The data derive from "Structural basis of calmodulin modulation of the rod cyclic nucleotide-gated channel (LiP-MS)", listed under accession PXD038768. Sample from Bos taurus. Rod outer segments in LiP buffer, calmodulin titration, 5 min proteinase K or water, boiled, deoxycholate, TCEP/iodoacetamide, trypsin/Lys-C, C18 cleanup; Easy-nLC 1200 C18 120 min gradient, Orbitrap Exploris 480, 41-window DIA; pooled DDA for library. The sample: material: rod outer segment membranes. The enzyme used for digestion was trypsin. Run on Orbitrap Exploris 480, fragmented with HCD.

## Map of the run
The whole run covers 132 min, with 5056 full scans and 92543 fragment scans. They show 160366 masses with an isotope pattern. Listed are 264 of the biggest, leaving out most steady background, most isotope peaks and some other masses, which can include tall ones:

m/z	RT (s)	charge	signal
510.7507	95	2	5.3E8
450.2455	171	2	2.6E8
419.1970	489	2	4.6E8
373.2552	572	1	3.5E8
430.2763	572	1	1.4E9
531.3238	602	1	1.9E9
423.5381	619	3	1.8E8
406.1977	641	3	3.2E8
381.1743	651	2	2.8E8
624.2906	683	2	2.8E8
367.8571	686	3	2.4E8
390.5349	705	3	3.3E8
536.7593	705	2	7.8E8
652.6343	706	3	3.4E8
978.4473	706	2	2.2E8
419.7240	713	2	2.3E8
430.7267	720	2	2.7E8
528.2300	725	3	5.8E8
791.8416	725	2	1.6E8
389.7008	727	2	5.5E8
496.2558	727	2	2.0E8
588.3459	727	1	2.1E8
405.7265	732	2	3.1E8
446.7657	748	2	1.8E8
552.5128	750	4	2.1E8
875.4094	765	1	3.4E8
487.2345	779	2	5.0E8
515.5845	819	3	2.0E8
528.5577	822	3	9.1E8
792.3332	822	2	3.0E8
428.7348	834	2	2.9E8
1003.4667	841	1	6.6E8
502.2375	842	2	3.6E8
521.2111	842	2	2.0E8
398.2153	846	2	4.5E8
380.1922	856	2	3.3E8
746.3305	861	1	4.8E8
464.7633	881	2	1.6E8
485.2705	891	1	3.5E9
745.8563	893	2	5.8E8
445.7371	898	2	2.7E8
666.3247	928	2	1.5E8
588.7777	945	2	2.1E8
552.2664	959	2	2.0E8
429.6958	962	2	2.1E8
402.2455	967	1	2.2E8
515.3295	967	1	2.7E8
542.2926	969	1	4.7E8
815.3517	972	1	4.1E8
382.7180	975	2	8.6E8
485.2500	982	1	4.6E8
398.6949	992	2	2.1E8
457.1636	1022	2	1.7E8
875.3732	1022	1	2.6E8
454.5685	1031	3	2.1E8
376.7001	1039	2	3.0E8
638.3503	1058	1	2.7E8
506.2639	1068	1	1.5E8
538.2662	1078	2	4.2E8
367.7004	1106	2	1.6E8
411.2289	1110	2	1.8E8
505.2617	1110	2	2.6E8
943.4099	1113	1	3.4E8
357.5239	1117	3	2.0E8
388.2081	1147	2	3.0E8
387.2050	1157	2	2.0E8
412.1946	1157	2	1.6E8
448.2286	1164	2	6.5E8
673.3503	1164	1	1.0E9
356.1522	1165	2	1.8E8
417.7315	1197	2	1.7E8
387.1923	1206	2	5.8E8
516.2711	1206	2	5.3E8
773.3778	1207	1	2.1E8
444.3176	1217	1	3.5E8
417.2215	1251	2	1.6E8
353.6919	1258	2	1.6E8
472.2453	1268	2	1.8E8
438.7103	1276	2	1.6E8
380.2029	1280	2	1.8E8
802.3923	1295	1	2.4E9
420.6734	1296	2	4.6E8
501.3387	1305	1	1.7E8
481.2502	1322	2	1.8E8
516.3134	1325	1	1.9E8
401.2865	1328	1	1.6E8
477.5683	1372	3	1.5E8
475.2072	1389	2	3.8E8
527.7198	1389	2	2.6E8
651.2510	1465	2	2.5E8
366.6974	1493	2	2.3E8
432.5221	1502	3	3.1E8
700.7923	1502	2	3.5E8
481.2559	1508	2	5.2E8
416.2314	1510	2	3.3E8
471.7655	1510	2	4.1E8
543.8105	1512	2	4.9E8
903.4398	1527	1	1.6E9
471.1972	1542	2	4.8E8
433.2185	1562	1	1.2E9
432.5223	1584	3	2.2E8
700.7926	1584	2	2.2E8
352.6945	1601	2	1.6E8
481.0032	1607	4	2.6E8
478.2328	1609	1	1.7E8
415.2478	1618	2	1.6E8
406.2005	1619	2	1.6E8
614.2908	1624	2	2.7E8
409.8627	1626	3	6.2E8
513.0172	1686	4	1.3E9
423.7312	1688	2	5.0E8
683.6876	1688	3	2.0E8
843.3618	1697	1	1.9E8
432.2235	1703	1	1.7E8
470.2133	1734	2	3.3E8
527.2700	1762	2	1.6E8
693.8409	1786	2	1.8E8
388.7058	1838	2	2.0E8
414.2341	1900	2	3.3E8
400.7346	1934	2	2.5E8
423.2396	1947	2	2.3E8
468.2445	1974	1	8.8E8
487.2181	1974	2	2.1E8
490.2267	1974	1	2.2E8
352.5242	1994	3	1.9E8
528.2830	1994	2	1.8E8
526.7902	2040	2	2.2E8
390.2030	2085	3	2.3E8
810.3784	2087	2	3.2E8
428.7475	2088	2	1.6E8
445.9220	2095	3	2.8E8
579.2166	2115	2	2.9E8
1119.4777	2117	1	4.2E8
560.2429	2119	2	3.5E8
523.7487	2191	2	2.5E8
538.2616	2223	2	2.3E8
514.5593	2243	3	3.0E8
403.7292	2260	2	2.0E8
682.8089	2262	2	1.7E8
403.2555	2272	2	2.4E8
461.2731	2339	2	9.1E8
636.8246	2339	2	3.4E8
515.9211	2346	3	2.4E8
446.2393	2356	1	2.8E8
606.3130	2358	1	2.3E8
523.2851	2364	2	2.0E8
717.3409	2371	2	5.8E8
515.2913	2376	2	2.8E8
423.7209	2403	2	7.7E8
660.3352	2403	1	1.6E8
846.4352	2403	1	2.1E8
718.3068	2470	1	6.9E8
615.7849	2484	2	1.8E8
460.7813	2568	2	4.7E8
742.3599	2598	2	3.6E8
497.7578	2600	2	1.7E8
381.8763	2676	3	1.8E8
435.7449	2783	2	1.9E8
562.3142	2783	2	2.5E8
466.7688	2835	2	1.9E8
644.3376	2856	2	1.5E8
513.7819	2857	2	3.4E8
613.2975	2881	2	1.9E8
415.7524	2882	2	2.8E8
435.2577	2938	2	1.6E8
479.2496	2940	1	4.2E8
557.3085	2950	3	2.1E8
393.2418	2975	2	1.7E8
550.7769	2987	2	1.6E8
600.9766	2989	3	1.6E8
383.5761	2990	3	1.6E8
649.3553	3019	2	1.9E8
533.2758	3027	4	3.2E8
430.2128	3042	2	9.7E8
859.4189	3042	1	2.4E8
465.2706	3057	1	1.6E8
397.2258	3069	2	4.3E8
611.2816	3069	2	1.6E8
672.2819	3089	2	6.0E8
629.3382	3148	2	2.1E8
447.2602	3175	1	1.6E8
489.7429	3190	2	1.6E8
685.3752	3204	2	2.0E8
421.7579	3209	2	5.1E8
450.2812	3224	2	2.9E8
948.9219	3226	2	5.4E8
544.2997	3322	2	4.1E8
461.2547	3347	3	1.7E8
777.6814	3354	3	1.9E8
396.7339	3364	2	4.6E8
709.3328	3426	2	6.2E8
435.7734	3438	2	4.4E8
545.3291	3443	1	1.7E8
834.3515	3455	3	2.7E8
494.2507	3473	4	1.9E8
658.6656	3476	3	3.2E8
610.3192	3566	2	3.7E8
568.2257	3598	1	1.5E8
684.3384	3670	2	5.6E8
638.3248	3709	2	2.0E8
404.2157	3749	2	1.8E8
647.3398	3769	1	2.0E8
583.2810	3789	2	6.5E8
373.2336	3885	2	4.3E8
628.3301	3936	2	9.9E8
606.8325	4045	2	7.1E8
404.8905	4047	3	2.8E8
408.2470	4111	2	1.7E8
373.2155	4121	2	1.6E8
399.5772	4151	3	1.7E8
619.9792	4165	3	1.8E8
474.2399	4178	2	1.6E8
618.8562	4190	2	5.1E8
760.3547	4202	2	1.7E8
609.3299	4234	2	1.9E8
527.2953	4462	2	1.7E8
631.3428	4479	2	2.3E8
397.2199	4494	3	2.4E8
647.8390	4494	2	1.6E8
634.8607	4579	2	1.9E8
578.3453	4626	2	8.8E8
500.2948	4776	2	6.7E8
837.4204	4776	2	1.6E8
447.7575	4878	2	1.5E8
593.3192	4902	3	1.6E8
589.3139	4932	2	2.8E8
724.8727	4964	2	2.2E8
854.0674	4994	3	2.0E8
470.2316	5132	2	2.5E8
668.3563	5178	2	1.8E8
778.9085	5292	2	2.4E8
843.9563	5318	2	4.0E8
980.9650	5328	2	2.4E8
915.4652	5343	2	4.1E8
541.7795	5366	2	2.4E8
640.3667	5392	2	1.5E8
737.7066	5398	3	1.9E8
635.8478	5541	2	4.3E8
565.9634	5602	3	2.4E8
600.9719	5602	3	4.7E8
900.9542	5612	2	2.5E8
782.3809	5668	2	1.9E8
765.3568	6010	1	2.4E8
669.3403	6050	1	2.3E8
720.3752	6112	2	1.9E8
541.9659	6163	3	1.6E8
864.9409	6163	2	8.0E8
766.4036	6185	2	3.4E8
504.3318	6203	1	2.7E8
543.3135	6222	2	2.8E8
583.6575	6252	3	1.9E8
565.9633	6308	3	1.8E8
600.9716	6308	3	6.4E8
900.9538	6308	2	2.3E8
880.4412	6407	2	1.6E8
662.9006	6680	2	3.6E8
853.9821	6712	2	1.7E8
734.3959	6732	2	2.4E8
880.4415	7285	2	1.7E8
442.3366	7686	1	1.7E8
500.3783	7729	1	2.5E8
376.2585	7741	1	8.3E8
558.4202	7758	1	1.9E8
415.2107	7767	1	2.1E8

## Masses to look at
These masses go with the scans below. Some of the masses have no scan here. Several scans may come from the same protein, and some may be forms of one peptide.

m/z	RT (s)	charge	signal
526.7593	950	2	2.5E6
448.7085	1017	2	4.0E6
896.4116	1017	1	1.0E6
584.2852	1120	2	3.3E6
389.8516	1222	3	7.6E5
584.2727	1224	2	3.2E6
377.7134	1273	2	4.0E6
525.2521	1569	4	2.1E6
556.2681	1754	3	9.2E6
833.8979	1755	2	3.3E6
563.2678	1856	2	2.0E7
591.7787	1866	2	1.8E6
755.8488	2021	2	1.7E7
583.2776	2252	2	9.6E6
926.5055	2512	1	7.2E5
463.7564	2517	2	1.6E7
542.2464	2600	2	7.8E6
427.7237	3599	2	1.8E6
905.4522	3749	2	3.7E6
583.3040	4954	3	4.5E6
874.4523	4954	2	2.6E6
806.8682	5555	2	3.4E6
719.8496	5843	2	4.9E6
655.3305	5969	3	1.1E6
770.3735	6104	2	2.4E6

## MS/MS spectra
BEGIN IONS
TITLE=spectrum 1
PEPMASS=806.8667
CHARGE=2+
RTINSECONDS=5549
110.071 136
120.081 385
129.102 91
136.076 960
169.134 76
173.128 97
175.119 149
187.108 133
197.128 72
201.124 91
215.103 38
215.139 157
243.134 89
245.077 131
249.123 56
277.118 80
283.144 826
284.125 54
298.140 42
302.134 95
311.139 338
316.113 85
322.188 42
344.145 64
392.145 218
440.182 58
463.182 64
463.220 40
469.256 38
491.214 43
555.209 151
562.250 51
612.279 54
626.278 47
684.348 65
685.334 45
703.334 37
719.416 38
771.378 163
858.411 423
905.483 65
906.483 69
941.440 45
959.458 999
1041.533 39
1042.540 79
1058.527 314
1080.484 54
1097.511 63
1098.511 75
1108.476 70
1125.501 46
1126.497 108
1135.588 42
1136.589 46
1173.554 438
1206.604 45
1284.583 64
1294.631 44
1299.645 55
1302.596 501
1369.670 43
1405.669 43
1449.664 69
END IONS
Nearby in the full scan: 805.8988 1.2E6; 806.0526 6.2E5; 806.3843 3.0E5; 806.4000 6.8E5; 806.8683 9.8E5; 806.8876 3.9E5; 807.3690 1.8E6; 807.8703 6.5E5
Best match: YFEDVTSSNTFFR
Confidence: confident, 99%
From: Synaptic vesicle glycoprotein 2A (SV2A, Q29397)
Fragment assignments:
  175.119 y1
  322.188 y2
  469.256 y3
  684.348 y5
  771.378 y6
  858.411 y7
  959.458 y8
  1058.527 y9
  1173.554 y10
  1302.596 y11
  1449.664 y12
  311.139 b2
  440.182 b3
  555.209 b4
  941.440 y8-H2O
  1284.583 y11-H2O
  283.144 a2
  173.128 int. VT-CO
  187.108 int. DV-CO
  201.124 int. VT
  215.103 int. DV
  245.077 int. ED
  249.123 int. TF
  277.118 int. FE
  344.145 int. EDV
  392.145 int. FED
  491.214 int. FEDV
  120.081 imm F
  136.076 imm Y

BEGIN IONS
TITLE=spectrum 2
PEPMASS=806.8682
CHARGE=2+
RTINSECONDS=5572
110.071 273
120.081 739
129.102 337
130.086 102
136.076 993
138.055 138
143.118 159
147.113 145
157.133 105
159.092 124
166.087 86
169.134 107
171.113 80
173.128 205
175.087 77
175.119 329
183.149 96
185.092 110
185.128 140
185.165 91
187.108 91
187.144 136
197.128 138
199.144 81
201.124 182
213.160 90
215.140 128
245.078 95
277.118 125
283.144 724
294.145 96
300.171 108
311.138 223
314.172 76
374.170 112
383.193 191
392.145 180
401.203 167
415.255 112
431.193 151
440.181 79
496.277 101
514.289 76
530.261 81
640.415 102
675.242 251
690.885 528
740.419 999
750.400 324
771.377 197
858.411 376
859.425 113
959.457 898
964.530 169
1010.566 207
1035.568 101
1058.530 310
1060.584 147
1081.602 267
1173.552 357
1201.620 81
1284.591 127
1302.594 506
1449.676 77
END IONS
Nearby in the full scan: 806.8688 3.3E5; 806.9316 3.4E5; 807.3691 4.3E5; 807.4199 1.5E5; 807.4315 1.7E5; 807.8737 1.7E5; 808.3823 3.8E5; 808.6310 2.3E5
Same precursor as scan 1 and at about the same time. Recurring here: scan 1's y1, y6, y7, y8, y9, y10, y11 and y12.
Best match: YFEDVTSSNTFFR
Confidence: confident, 99%
From: Synaptic vesicle glycoprotein 2A (SV2A, Q29397)
Fragment assignments:
  175.119 y1
  771.377 y6
  858.411 y7
  959.457 y8
  1058.530 y9
  1173.552 y10
  1302.594 y11
  1449.676 y12
  311.138 b2
  440.181 b3
  1284.591 y11-H2O
  283.144 a2
  173.128 int. VT-CO
  201.124 int. VT
  245.078 int. ED
  277.118 int. FE
  392.145 int. FED
  120.081 imm F
  136.076 imm Y

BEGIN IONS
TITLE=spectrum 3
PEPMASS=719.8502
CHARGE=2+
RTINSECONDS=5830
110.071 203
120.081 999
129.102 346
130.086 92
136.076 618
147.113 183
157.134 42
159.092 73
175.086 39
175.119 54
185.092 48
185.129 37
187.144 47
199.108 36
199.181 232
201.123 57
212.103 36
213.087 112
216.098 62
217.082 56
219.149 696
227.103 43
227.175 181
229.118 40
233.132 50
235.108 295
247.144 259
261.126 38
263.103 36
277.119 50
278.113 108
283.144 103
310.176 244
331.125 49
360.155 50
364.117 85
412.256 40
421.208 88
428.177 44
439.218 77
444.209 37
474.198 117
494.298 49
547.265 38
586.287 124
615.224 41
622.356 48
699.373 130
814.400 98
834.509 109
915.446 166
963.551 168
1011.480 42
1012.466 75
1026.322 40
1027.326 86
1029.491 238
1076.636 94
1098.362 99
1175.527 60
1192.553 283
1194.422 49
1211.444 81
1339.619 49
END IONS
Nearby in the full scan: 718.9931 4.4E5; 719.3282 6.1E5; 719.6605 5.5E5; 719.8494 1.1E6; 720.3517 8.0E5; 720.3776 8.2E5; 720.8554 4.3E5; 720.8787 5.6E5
Best match: VFYNTDLFEYK
Confidence: confident, 99%
From: Synaptic vesicle glycoprotein 2A (SV2A, Q29397)
Fragment assignments:
  147.113 y1
  310.176 y2
  439.218 y3
  586.287 y4
  699.373 y5
  814.400 y6
  915.446 y7
  1029.491 y8
  1192.553 y9
  1339.619 y10
  247.144 b2
  129.102 y1-H2O
  130.086 y1-NH3
  421.208 y3-H2O
  1011.480 y8-H2O
  1012.466 y8-NH3
  1175.527 y9-NH3
  219.149 a2
  201.123 int. DL-CO
  216.098 int. NT
  217.082 int. TD
  229.118 int. DL
  277.119 int. FE
  278.113 int. YN
  331.125 int. NTD
  444.209 int. NTDL
  120.081 imm F
  136.076 imm Y

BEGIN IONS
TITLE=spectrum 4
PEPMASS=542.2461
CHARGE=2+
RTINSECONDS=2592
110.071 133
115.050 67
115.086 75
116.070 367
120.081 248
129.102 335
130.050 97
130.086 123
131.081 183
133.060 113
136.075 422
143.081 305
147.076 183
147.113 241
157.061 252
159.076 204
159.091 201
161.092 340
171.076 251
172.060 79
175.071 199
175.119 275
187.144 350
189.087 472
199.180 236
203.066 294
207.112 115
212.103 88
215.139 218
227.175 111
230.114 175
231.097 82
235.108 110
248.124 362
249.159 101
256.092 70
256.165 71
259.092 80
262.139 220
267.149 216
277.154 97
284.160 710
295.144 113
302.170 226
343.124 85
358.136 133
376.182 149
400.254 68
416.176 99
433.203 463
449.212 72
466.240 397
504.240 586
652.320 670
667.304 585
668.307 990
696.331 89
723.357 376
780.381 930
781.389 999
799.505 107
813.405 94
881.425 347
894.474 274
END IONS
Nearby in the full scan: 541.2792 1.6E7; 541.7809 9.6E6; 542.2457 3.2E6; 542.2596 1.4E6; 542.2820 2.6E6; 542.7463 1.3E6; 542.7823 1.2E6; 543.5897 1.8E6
Best match: SDTGAWYQR
Confidence: confident, 99%
From: Synaptic vesicle glycoprotein 2A (SV2A, Q29397)
Fragment assignments:
  175.119 y1
  466.240 y3
  652.320 y4
  723.357 y5
  780.381 y6
  881.425 y7
  203.066 b2
  449.212 y3-NH3
  343.124 b4-H2O
  175.071 a2
  212.103 int. TGA-H2O
  230.114 int. TGA
  136.075 imm Y
  159.091 imm W

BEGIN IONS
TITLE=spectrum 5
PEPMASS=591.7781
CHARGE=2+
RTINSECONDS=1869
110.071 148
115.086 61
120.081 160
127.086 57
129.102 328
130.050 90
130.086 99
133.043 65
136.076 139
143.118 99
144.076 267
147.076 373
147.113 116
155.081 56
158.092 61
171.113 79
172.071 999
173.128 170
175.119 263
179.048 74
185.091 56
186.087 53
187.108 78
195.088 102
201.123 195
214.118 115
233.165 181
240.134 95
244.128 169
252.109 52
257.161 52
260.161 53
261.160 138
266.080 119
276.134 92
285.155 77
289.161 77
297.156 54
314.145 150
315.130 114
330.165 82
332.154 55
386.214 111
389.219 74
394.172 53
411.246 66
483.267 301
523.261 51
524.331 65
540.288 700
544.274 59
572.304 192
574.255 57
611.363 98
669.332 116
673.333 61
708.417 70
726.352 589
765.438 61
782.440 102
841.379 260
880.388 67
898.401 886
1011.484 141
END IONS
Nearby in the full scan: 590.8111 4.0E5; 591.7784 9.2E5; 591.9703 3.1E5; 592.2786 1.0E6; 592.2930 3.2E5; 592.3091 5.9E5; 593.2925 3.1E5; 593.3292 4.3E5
Best match: (cam)-GGLGDGEGPPGGR
Confidence: likely, 75%
From: Synaptic vesicle glycoprotein 2A (SV2A, Q29397), if the peptide is right
Fragment assignments:
  175.119 y1
  289.161 y3
  386.214 y4
  483.267 y5
  540.288 y6
  669.332 y7
  726.352 y8
  841.379 y9
  898.401 y10
  1011.484 y11
  172.071 b2
  285.155 b3
  158.092 y1-NH3
  523.261 y6-NH3
  880.388 y10-H2O
  144.076 a2
  257.161 a3
  127.086 int. GP-CO
  143.118 int. GL-CO
  155.081 int. GP
  171.113 int. GL

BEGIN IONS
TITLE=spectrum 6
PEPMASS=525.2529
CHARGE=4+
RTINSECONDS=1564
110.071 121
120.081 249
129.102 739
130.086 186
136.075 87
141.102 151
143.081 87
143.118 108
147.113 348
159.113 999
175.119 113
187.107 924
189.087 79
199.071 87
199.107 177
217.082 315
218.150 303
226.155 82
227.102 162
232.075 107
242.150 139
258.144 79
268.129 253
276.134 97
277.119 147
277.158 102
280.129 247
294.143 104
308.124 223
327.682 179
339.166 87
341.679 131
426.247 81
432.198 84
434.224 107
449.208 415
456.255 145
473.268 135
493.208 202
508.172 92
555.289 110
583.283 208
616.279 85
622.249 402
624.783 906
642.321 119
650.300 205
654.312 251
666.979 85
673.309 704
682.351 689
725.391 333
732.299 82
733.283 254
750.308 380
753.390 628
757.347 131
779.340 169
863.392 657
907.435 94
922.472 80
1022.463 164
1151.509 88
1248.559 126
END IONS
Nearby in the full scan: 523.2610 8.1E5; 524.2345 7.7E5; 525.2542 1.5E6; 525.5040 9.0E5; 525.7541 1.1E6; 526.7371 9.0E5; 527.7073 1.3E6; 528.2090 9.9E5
Best match: VAREPEAPPEDKESESEAK
Confidence: confident, 99%
From: Phosphatidate cytidylyltransferase 2 (CDS2, A0JNC1)
Fragment assignments:
  147.113 y1
  218.150 y2
  434.224 y4
  650.300 y6
  779.340 y7
  907.435 y8
  1022.463 y9
  1151.509 y10
  1248.559 y11
  624.783 y11 2+
  673.309 y12 2+
  449.208 y12 3+
  666.979 y18 3+
  456.255 b4
  277.158 b5 2+
  682.351 b6
  341.679 b6 2+
  753.390 b7
  129.102 y1-H2O
  130.086 y1-NH3
  143.118 a2
  725.391 a7

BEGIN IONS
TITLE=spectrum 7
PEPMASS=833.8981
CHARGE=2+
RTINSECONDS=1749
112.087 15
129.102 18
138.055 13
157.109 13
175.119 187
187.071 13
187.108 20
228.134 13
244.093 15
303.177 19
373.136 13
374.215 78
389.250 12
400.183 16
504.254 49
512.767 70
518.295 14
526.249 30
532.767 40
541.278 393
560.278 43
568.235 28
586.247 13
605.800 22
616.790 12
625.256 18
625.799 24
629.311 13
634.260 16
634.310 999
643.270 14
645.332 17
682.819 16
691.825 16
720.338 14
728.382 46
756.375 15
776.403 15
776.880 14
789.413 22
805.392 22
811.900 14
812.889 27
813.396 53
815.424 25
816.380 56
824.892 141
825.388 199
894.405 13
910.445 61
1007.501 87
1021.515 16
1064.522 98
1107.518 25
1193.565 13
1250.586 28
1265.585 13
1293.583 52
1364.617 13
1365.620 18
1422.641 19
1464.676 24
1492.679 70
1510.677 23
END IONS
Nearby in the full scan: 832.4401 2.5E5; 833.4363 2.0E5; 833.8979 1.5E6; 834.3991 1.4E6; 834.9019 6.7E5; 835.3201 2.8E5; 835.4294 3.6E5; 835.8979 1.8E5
Best match: GGLGDGEGPPGGRGEAQR
Confidence: confident, 99%
From: Synaptic vesicle glycoprotein 2A (SV2A, Q29397)
Fragment assignments:
  175.119 y1
  303.177 y2
  374.215 y3
  560.278 y5
  512.767 y10 2+
  541.278 y11 2+
  605.800 y12 2+
  634.310 y13 2+
  691.825 y14 2+
  720.338 y15 2+
  776.880 y16 2+
  805.392 y17 2+
  228.134 b3
  400.183 b5
  586.247 b7
  643.270 b8
  894.405 b11
  1107.518 b13
  1293.583 b15
  1364.617 b16
  682.819 b16 2+
  1492.679 b17
  157.109 y1-H2O
  756.375 y7-NH3
  813.396 y8-NH3
  910.445 y9-NH3
  1007.501 y10-NH3
  504.254 y10-NH3 2+
  1064.522 y11-NH3
  532.767 y11-NH3 2+
  1193.565 y12-NH3
  1250.586 y13-NH3
  625.799 y13-NH3 2+
  1365.620 y14-NH3
  1422.641 y15-NH3
  568.235 b7-H2O
  625.256 b8-H2O
  1265.585 a15
  1464.676 a17
  824.892 parent-H2O 2+
  825.388 parent-NH3 2+
  187.071 int. GE
  244.093 int. GEG
  112.087 imm R-NH3

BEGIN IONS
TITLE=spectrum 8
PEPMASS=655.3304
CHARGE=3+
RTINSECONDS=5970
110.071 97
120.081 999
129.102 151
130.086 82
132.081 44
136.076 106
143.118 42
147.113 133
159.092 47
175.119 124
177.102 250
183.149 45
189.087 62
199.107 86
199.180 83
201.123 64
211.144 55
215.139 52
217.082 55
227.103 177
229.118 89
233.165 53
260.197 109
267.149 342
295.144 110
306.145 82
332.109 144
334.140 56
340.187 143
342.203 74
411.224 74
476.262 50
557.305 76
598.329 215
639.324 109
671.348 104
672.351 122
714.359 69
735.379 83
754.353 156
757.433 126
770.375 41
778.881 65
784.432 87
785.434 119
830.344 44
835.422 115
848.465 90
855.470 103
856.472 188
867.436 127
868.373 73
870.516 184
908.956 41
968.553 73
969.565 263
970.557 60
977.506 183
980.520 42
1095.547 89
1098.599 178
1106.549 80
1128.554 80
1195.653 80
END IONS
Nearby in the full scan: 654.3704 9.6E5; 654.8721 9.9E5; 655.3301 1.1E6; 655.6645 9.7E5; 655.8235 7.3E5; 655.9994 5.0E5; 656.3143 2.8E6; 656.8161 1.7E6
Best match: FFLENGKHDEAWMVLK
Confidence: probable, 90%
From: Synaptic vesicle glycoprotein 2A (SV2A, Q29397)
Fragment assignments:
  147.113 y1
  260.197 y2
  1128.554 y9
  714.359 y12 2+
  778.881 y13 2+
  835.422 y14 2+
  908.956 y15 2+
  295.144 b2
  129.102 y1-H2O
  130.086 y1-NH3
  267.149 a2
  110.071 imm H
  120.081 imm F
  159.092 imm W
Probably mixed in: SEDLLDYGPFR (2+), giving y1 175.119, b2 217.082, b3 332.109, y4 476.262, y5 639.324, y6 754.353, y7 867.436, y8 980.520, y9 1095.547

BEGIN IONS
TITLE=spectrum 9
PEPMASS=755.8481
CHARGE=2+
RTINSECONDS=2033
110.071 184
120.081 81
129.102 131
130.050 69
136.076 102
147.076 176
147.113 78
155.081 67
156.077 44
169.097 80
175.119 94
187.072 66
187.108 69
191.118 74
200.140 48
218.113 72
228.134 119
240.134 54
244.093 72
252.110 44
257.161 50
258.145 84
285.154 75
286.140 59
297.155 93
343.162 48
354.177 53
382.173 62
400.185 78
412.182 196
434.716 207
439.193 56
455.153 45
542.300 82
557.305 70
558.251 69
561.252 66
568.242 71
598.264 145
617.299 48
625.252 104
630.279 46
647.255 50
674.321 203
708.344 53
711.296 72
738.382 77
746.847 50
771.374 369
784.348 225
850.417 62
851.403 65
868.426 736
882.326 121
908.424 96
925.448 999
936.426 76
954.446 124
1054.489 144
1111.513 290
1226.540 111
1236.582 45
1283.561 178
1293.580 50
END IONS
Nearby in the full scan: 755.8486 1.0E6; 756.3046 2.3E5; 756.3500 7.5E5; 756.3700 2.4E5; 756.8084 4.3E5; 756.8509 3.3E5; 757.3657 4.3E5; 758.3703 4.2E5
Compared with scan 7, the neutral mass is about 156.10 Da lighter. Recurring here: scan 7's b3, b5 and b15. Shifted by that mass, divided by the ion's charge: that scan's y2 to 147.076 (y1 here), y3 to 218.113 (y2 here), y10 2+ to 434.716 (y9 2+ here).
Best match: GGLGDGEGPPGGRGEAQ
Confidence: confident, 99%
From: Synaptic vesicle glycoprotein 2A (SV2A, Q29397)
Fragment assignments:
  147.076 y1
  218.113 y2
  617.299 y6
  674.321 y7
  771.374 y8
  868.426 y9
  434.716 y9 2+
  925.448 y10
  1054.489 y11
  1111.513 y12
  1226.540 y13
  1283.561 y14
  228.134 b3
  285.154 b4
  400.185 b5
  1293.580 b15
  130.050 y1-NH3
  850.417 y9-H2O
  851.403 y9-NH3
  908.424 y10-NH3
  382.173 b5-H2O
  439.193 b6-H2O
  568.242 b7-H2O
  625.252 b8-H2O
  200.140 a3
  257.161 a4
  746.847 parent-H2O 2+
  155.081 int. GP
  187.072 int. GE
  244.093 int. GEG
  286.140 int. LGD
  343.162 int. GLGD

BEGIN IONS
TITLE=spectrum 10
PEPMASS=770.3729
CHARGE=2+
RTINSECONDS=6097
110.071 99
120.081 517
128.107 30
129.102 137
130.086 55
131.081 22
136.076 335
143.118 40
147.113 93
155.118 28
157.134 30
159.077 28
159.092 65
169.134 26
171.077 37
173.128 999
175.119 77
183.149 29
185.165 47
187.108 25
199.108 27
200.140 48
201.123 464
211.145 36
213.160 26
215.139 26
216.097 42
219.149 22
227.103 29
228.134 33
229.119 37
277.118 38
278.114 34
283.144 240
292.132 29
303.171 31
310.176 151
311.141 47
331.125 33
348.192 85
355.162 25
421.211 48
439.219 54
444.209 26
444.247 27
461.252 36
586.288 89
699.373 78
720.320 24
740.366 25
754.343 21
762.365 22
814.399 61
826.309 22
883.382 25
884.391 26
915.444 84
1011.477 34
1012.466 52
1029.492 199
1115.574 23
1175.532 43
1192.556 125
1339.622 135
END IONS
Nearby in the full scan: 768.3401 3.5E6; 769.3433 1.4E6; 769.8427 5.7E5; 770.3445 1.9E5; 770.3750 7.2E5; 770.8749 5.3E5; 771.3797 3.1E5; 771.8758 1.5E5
Against scan 3, the neutral mass is about 101.05 Da heavier. Recurring here: that scan's y3, y4, y5, y6, y7, y8, y9 and y10. Shifted by that mass: scan 3's b2 to 348.192 (b3 here).
Best match: TVFYNTDLFEYK
Confidence: confident, 99%
From: Synaptic vesicle glycoprotein 2A (SV2A, Q29397)
Fragment assignments:
  147.113 y1
  310.176 y2
  439.219 y3
  586.288 y4
  699.373 y5
  814.399 y6
  915.444 y7
  1029.492 y8
  1192.556 y9
  1339.622 y10
  201.123 b2
  348.192 b3
  129.102 y1-H2O
  130.086 y1-NH3
  421.211 y3-H2O
  1011.477 y8-H2O
  1012.466 y8-NH3
  1175.532 y9-NH3
  173.128 a2
  216.097 int. NT
  229.119 int. DL
  277.118 int. FE
  278.114 int. YN
  283.144 int. FY-CO
  311.141 int. FY
  331.125 int. NTD
  444.209 int. NTDL
  120.081 imm F
  136.076 imm Y

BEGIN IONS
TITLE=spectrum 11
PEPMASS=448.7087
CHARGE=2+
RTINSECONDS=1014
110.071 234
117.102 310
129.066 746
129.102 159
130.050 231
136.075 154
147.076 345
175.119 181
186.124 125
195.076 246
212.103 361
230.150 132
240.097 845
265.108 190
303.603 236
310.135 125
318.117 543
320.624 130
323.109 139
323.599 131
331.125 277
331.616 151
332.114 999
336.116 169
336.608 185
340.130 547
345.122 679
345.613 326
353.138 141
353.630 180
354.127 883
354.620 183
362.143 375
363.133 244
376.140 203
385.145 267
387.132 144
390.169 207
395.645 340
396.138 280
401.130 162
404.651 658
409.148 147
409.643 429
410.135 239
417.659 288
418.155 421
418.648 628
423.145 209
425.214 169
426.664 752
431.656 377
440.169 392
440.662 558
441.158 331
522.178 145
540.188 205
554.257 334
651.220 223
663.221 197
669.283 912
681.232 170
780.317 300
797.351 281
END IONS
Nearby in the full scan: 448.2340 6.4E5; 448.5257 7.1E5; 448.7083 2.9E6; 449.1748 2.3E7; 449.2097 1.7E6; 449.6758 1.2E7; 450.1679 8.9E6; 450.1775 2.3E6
Best match: VQDEYSR
Confidence: probable, 90%
From: Synaptic vesicle glycoprotein 2A (SV2A, Q29397)
Fragment assignments:
  175.119 y1
  425.214 y3
  554.257 y4
  669.283 y5
  780.317 y6-NH3
  390.169 y6-H2O 2+
  136.075 imm Y

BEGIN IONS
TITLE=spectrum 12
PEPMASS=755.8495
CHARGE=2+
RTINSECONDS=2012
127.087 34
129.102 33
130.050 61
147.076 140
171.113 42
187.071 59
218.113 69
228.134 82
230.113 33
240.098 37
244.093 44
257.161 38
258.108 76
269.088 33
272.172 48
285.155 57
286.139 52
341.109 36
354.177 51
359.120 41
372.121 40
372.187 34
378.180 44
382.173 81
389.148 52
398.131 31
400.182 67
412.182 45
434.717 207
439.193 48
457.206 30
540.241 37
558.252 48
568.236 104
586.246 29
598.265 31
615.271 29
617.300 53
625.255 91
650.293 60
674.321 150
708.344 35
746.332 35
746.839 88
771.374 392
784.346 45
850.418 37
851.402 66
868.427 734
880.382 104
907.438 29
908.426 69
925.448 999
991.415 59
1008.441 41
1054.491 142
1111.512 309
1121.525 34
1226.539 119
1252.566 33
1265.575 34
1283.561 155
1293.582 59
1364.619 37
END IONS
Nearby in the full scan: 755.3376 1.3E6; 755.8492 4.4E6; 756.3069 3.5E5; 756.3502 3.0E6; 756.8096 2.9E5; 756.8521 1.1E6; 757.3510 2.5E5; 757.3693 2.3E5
The same precursor as scan 9 and at about the same time. The peaks in common include that scan's y8, y9, y9 2+, y10, y11, y12, y13 and y14.
Best match: GGLGDGEGPPGGRGEAQ
Confidence: confident, 99%
From: Synaptic vesicle glycoprotein 2A (SV2A, Q29397)
Fragment assignments:
  147.076 y1
  218.113 y2
  617.300 y6
  674.321 y7
  771.374 y8
  868.427 y9
  434.717 y9 2+
  925.448 y10
  1054.491 y11
  1111.512 y12
  1226.539 y13
  1283.561 y14
  228.134 b3
  285.155 b4
  400.182 b5
  457.206 b6
  586.246 b7
  1293.582 b15
  1364.619 b16
  130.050 y1-NH3
  850.418 y9-H2O
  851.402 y9-NH3
  907.438 y10-H2O
  908.426 y10-NH3
  382.173 b5-H2O
  439.193 b6-H2O
  568.236 b7-H2O
  625.255 b8-H2O
  257.161 a4
  372.187 a5
  558.252 a7
  746.839 parent-H2O 2+
  171.113 int. GL
  187.071 int. GE
  240.098 int. GEA-H2O
  244.093 int. GEG
  258.108 int. GEA
  286.139 int. LGD
  359.120 int. GDGE

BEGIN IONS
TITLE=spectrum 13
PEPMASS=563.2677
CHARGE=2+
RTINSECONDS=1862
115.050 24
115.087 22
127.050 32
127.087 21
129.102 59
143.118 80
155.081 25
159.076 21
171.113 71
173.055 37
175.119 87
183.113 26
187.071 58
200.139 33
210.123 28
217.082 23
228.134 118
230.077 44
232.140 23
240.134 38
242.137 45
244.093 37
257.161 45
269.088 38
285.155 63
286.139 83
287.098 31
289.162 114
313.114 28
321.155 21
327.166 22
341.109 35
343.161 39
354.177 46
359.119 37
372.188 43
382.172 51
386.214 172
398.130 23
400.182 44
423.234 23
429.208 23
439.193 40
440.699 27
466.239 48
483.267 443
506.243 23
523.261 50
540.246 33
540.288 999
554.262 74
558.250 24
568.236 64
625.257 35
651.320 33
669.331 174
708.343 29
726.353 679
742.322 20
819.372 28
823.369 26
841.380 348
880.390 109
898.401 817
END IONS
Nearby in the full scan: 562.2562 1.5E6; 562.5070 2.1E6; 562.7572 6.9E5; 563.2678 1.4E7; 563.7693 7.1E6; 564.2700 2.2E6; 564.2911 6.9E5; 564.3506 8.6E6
Relative to scan 9, this peptide measures about 385.16 Da lighter. The peaks in common include scan 9's b3, b4 and b5. Moved by the same mass: that scan's y6 to 232.140 (y2 here), y7 to 289.162 (y3 here), y8 to 386.214 (y4 here), y9 to 483.267 (y5 here), y10 to 540.288 (y6 here).
Best match: GGLGDGEGPPGGR
Confidence: confident, 99%
From: Synaptic vesicle glycoprotein 2A (SV2A, Q29397)
Fragment assignments:
  175.119 y1
  232.140 y2
  289.162 y3
  386.214 y4
  483.267 y5
  540.288 y6
  669.331 y7
  726.353 y8
  841.380 y9
  898.401 y10
  506.243 y11 2+
  115.050 b2
  228.134 b3
  285.155 b4
  400.182 b5
  466.239 y5-NH3
  523.261 y6-NH3
  651.320 y7-H2O
  708.343 y8-H2O
  823.369 y9-H2O
  880.390 y10-H2O
  440.699 y10-H2O 2+
  210.123 b3-H2O
  382.172 b5-H2O
  439.193 b6-H2O
  568.236 b7-H2O
  625.257 b8-H2O
  200.139 a3
  257.161 a4
  372.188 a5
  554.262 parent-H2O 2+
  127.087 int. GP-CO
  143.118 int. GL-CO
  155.081 int. GP
  159.076 int. GE-CO
  171.113 int. GL
  173.055 int. GD
  187.071 int. GE
  230.077 int. GDG
  244.093 int. GEG
  286.139 int. LGD
  343.161 int. GLGD
  359.119 int. GDGE

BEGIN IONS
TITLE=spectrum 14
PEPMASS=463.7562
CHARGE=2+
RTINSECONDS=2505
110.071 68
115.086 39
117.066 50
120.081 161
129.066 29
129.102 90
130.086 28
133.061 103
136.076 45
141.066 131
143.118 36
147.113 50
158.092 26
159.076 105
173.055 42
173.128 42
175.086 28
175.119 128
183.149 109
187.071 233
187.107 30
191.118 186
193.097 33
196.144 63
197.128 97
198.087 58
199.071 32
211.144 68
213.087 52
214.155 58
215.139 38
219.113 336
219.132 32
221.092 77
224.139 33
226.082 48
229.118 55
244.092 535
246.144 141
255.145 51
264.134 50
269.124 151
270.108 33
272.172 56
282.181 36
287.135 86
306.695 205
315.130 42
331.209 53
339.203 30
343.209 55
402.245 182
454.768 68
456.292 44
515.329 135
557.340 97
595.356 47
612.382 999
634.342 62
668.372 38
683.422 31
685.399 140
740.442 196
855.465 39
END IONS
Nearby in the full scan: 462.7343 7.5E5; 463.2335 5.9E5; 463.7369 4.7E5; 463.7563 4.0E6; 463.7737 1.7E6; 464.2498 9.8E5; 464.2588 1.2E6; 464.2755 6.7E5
Best match: ADGAPLAGVR
Confidence: confident, 99%
From: Synaptic vesicle glycoprotein 2A (SV2A, Q29397)
Fragment assignments:
  175.119 y1
  331.209 y3
  402.245 y4
  515.329 y5
  612.382 y6
  306.695 y6 2+
  683.422 y7
  740.442 y8
  855.465 y9
  187.071 b2
  244.092 b3
  315.130 b4
  158.092 y1-NH3
  595.356 y6-NH3
  226.082 b3-H2O
  159.076 a2
  287.135 a4
  129.066 int. GA
  173.055 int. DG
  183.149 int. PL-CO
  211.144 int. PL
  282.181 int. APL
  339.203 int. GAPL

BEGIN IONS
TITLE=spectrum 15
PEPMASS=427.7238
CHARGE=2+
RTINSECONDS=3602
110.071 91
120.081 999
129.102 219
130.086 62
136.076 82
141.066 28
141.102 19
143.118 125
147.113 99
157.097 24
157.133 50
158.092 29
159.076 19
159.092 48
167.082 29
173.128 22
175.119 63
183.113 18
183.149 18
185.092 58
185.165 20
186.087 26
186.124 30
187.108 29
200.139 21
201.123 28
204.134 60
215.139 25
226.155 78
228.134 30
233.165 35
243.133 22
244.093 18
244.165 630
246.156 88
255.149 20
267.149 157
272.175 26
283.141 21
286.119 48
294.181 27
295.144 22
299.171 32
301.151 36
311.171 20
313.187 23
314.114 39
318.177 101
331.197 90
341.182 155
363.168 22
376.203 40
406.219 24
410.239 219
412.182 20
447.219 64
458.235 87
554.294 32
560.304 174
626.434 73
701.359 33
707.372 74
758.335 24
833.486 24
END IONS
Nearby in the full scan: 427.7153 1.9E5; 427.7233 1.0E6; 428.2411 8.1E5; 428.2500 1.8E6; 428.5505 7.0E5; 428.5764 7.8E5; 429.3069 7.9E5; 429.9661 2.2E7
Best match: FFLENGK
Confidence: confident, 99%
From: Synaptic vesicle glycoprotein 2A (SV2A, Q29397)
Fragment assignments:
  147.113 y1
  204.134 y2
  318.177 y3
  447.219 y4
  560.304 y5
  707.372 y6
  295.144 b2
  129.102 y1-H2O
  130.086 y1-NH3
  186.124 y2-H2O
  187.108 y2-NH3
  301.151 y3-NH3
  267.149 a2
  120.081 imm F

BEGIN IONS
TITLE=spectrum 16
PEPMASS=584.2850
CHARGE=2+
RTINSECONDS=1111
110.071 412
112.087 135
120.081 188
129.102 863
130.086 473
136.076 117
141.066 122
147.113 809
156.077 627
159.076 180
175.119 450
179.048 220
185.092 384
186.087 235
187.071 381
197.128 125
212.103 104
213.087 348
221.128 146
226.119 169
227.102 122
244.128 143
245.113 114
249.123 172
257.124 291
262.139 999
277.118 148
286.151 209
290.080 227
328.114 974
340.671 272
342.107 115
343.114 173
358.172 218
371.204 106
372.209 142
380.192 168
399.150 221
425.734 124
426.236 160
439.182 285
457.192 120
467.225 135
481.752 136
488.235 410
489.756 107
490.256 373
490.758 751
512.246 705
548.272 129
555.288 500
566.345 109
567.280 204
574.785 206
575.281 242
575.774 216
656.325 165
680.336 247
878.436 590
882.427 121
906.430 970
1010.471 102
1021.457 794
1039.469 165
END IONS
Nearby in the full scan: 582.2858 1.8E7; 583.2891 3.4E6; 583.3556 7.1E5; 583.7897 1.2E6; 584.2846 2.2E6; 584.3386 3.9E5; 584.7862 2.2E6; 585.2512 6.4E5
Best match: REPEAPPEDK
Confidence: confident, 98%
From: Phosphatidate cytidylyltransferase 2 (CDS2, A0JNC1)
Fragment assignments:
  147.113 y1
  262.139 y2
  488.235 y4
  656.325 y6
  882.427 y8
  286.151 b2
  512.246 b4
  680.336 b6
  340.671 b6 2+
  906.430 b8
  1021.457 b9
  129.102 y1-H2O
  130.086 y1-NH3
  244.128 y2-H2O
  245.113 y2-NH3
  567.280 y5-H2O
  380.192 b7-H2O 2+
  878.436 a8
  575.281 parent-H2O 2+
  575.774 parent-NH3 2+
  439.182 int. PPED
  112.087 imm R-NH3

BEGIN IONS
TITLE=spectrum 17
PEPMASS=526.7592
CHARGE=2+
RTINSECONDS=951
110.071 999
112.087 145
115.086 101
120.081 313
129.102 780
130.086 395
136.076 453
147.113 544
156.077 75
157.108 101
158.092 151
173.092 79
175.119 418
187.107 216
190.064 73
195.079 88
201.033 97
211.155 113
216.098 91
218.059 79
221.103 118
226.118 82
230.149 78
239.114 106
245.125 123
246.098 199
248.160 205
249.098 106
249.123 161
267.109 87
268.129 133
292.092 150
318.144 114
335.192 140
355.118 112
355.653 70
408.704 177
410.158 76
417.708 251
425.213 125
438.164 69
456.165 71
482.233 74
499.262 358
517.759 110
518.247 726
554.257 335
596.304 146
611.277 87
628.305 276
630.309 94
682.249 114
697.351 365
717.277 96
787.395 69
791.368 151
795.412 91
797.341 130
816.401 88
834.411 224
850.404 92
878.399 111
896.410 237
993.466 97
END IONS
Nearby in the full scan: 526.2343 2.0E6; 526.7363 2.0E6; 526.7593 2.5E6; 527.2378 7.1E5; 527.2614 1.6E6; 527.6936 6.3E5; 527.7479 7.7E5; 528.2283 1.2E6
Compared with scan 11, the neutral mass is about 156.10 Da heavier. Recurring here: scan 11's y1, y3 and y4.
Best match: RVQDEYSR
Confidence: confident, 99%
From: Synaptic vesicle glycoprotein 2A (SV2A, Q29397)
Fragment assignments:
  175.119 y1
  425.213 y3
  554.257 y4
  797.341 y6
  896.410 y7
  499.262 b4
  628.305 b5
  791.368 b6
  878.399 b7
  157.108 y1-H2O
  158.092 y1-NH3
  245.125 y2-NH3
  482.233 b4-NH3
  611.277 b5-NH3
  850.404 a7
  517.759 parent-H2O 2+
  518.247 parent-NH3 2+
  112.087 imm R-NH3
  136.076 imm Y

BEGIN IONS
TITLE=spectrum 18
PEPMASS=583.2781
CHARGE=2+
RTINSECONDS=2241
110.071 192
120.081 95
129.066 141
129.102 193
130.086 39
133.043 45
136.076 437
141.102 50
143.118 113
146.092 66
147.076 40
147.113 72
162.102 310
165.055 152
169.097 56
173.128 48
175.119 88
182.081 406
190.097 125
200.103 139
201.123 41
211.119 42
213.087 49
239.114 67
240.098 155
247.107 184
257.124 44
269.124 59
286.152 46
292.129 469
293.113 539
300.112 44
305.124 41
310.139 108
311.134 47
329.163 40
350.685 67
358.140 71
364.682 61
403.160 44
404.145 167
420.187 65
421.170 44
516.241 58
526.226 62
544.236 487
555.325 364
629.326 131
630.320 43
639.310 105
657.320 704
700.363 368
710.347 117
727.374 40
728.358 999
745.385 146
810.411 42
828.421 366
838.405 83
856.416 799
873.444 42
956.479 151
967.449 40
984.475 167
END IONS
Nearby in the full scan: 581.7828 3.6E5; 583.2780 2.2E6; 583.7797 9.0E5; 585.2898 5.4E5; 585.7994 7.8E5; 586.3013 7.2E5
Best match: EREELAQQY
Confidence: confident, 99%
From: Synaptic vesicle glycoprotein 2A (SV2A, Q29397)
Fragment assignments:
  182.081 y1
  310.139 y2
  286.152 b2
  544.236 b4
  657.320 b5
  329.163 b5 2+
  728.358 b6
  364.682 b6 2+
  856.416 b7
  984.475 b8
  292.129 y2-H2O
  293.113 y2-NH3
  420.187 y3-H2O
  421.170 y3-NH3
  269.124 b2-NH3
  526.226 b4-H2O
  639.310 b5-H2O
  710.347 b6-H2O
  838.405 b7-H2O
  967.449 b8-NH3
  516.241 a4
  629.326 a5
  700.363 a6
  828.421 a7
  956.479 a8
  200.103 int. AQ
  257.124 int. QQ
  136.076 imm Y

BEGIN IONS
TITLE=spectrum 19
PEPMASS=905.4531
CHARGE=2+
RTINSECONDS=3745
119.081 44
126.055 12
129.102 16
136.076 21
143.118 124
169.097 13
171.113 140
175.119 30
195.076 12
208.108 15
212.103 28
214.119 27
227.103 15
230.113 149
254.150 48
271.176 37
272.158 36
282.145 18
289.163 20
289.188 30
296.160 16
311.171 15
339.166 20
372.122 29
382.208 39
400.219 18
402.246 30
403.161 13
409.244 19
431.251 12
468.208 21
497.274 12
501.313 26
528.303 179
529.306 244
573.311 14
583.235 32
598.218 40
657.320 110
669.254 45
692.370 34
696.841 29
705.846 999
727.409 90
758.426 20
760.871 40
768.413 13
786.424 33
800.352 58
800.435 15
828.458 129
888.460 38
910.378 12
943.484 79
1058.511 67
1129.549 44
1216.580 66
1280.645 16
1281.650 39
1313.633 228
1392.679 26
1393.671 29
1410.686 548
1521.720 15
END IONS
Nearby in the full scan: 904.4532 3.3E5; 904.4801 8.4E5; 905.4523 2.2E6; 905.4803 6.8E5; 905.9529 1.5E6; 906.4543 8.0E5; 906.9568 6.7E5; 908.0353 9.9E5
Best match: AVTQPPSADDTPEVLNR
Confidence: confident, 99%
From: Phosphatidate cytidylyltransferase 2 (CDS2, A0JNC1)
Fragment assignments:
  175.119 y1
  289.163 y2
  402.246 y3
  501.313 y4
  727.409 y6
  828.458 y7
  943.484 y8
  1058.511 y9
  1129.549 y10
  1216.580 y11
  1313.633 y12
  657.320 y12 2+
  1410.686 y13
  705.846 y13 2+
  171.113 b2
  272.158 b3
  400.219 b4
  497.274 b5
  1392.679 y13-H2O
  1393.671 y13-NH3
  696.841 y13-H2O 2+
  760.871 y14-H2O 2+
  254.150 b3-H2O
  382.208 b4-H2O
  143.118 a2
  212.103 int. TQ-H2O
  227.103 int. PE
  230.113 int. TQ
  282.145 int. PPS
  468.208 int. PPSAD
  583.235 int. PPSADD

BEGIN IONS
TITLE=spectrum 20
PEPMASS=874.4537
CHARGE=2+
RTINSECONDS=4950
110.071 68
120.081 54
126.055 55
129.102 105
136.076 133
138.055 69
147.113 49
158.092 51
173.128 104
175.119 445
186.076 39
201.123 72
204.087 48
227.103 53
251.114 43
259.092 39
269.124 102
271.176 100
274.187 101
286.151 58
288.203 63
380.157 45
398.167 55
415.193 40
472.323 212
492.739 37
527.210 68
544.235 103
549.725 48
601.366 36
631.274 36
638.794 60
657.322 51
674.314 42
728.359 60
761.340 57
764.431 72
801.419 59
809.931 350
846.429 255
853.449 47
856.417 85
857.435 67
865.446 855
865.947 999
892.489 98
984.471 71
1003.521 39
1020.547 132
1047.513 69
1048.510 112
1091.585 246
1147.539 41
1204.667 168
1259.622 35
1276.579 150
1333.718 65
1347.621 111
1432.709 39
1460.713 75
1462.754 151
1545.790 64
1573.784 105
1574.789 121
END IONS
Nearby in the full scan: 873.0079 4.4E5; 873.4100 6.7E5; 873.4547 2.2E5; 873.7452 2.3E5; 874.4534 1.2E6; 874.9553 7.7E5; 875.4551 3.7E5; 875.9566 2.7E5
Relative to scan 18, this peptide measures about 582.35 Da heavier. Shared peaks include scan 18's b2, b4, b5, b6, b7 and b8. Moved by the same mass: scan 18's y1 to 764.431 (y6 here), y2 to 892.489 (y7 here).
Best match: EREELAQQYEAILR
Confidence: confident, 99%
From: Synaptic vesicle glycoprotein 2A (SV2A, Q29397)
Fragment assignments:
  175.119 y1
  288.203 y2
  472.323 y4
  601.366 y5
  764.431 y6
  892.489 y7
  1020.547 y8
  1091.585 y9
  1204.667 y10
  1333.718 y11
  1462.754 y12
  809.931 y13 2+
  286.151 b2
  415.193 b3
  544.235 b4
  657.322 b5
  728.359 b6
  856.417 b7
  984.471 b8
  492.739 b8 2+
  1147.539 b9
  1276.579 b10
  638.794 b10 2+
  1347.621 b11
  674.314 b11 2+
  1460.713 b12
  1573.784 b13
  158.092 y1-NH3
  271.176 y2-NH3
  1003.521 y8-NH3
  801.419 y13-NH3 2+
  269.124 b2-NH3
  398.167 b3-NH3
  527.210 b4-NH3
  1432.709 a12
  1545.790 a13
  865.446 parent-H2O 2+
  865.947 parent-NH3 2+
  259.092 int. EE
  136.076 imm Y
  1574.789 b13 isotope

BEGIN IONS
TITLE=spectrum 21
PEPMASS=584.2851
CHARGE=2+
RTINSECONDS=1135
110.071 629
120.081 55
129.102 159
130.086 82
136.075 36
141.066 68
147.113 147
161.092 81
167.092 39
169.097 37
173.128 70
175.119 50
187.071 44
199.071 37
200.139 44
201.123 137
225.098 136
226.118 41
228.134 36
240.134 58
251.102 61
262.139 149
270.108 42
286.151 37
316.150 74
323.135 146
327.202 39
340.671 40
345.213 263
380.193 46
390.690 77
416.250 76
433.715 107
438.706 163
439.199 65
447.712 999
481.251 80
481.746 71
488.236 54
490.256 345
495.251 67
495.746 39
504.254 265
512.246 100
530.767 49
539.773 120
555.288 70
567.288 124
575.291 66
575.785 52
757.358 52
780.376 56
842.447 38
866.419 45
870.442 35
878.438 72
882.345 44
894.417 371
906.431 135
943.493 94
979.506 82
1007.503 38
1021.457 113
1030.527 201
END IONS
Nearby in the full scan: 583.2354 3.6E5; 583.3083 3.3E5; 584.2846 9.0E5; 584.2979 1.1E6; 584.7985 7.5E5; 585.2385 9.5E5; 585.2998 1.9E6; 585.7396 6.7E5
Same precursor as scan 16 and at about the same time. The peaks in common include scan 16's b2, b4, b6 2+, b8, b9, y1, y2 and y4.
Best match: REPEAPPEDK
Confidence: confident, 99%
From: Phosphatidate cytidylyltransferase 2 (CDS2, A0JNC1)
Fragment assignments:
  147.113 y1
  262.139 y2
  488.236 y4
  286.151 b2
  512.246 b4
  340.671 b6 2+
  906.431 b8
  1021.457 b9
  129.102 y1-H2O
  130.086 y1-NH3
  380.193 b7-H2O 2+
  878.438 a8

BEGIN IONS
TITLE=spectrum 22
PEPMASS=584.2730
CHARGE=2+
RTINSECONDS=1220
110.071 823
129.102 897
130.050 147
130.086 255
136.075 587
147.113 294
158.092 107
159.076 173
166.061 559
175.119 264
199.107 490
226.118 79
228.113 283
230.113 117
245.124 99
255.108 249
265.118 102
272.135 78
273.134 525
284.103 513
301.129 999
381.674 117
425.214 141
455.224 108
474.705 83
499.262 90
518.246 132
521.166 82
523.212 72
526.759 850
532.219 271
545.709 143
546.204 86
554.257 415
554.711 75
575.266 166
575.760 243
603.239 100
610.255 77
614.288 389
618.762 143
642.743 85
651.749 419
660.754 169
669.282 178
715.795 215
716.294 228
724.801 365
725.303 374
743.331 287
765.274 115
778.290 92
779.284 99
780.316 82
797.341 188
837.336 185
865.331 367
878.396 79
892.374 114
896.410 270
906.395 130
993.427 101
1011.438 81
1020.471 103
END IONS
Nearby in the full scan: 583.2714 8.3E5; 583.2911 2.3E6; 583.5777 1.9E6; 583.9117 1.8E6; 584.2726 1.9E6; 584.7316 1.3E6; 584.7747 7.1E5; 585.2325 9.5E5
Compared with scan 17, this peptide measures about 115.03 Da heavier. Recurring here: that scan's y1, y3, y4, y6 and y7. Shifted by that mass: scan 17's b4 to 614.288 (b5 here), b5 to 743.331 (b6 here), b6 to 906.395 (b7 here), b7 to 993.427 (b8 here).
Best match: DRVQDEYSR
Confidence: confident, 99%
From: Synaptic vesicle glycoprotein 2A (SV2A, Q29397)
Fragment assignments:
  175.119 y1
  425.214 y3
  554.257 y4
  669.282 y5
  797.341 y6
  896.410 y7
  526.759 y8 2+
  272.135 b2
  499.262 b4
  614.288 b5
  743.331 b6
  906.395 b7
  993.427 b8
  158.092 y1-NH3
  245.124 y2-NH3
  780.316 y6-NH3
  878.396 y7-H2O
  518.246 y8-NH3 2+
  255.108 b2-NH3
  575.266 parent-H2O 2+
  575.760 parent-NH3 2+
  136.075 imm Y

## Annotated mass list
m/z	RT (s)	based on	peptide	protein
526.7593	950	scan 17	RVQDEYSR	SV2A
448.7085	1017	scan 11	VQDEYSR	SV2A
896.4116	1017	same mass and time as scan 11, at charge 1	VQDEYSR	SV2A
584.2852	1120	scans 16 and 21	REPEAPPEDK	CDS2
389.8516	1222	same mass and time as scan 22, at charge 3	DRVQDEYSR	SV2A
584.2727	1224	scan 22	DRVQDEYSR	SV2A
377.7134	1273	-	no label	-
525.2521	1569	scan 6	VAREPEAPPEDKESESEAK	CDS2
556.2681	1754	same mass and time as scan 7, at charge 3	GGLGDGEGPPGGRGEAQR	SV2A
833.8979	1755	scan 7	GGLGDGEGPPGGRGEAQR	SV2A
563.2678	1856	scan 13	GGLGDGEGPPGGR	SV2A
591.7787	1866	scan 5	(cam)-GGLGDGEGPPGGR (uncertain)	SV2A, if the peptide is right
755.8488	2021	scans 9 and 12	GGLGDGEGPPGGRGEAQ	SV2A
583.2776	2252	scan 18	EREELAQQY	SV2A
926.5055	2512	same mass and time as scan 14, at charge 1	ADGAPLAGVR	SV2A
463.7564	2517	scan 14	ADGAPLAGVR	SV2A
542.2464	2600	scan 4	SDTGAWYQR	SV2A
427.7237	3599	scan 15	FFLENGK	SV2A
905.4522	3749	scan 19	AVTQPPSADDTPEVLNR	CDS2
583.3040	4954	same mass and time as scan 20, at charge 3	EREELAQQYEAILR	SV2A
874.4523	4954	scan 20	EREELAQQYEAILR	SV2A
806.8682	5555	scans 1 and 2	YFEDVTSSNTFFR	SV2A
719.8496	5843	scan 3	VFYNTDLFEYK	SV2A
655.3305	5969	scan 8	FFLENGKHDEAWMVLK	SV2A
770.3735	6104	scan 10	TVFYNTDLFEYK	SV2A

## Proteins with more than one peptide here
- Scans 1, 2, 3, 4, 7, 8, 9, 10, 11, 12, 13, 14, 15, 17, 18, 20 and 22: 15 peptides of Synaptic vesicle glycoprotein 2A (SV2A, Q29397). These scans cover residues 35-43, 114-141, 144-157, 360-375, 411-419, 535-547 and 554-565 of its 742 residues. Scan 5 may belong here too.
- Scans 6, 16, 19 and 21: 3 peptides of Phosphatidate cytidylyltransferase 2 (CDS2, A0JNC1). These scans cover residues 8-26 and 41-57 of its 445 residues.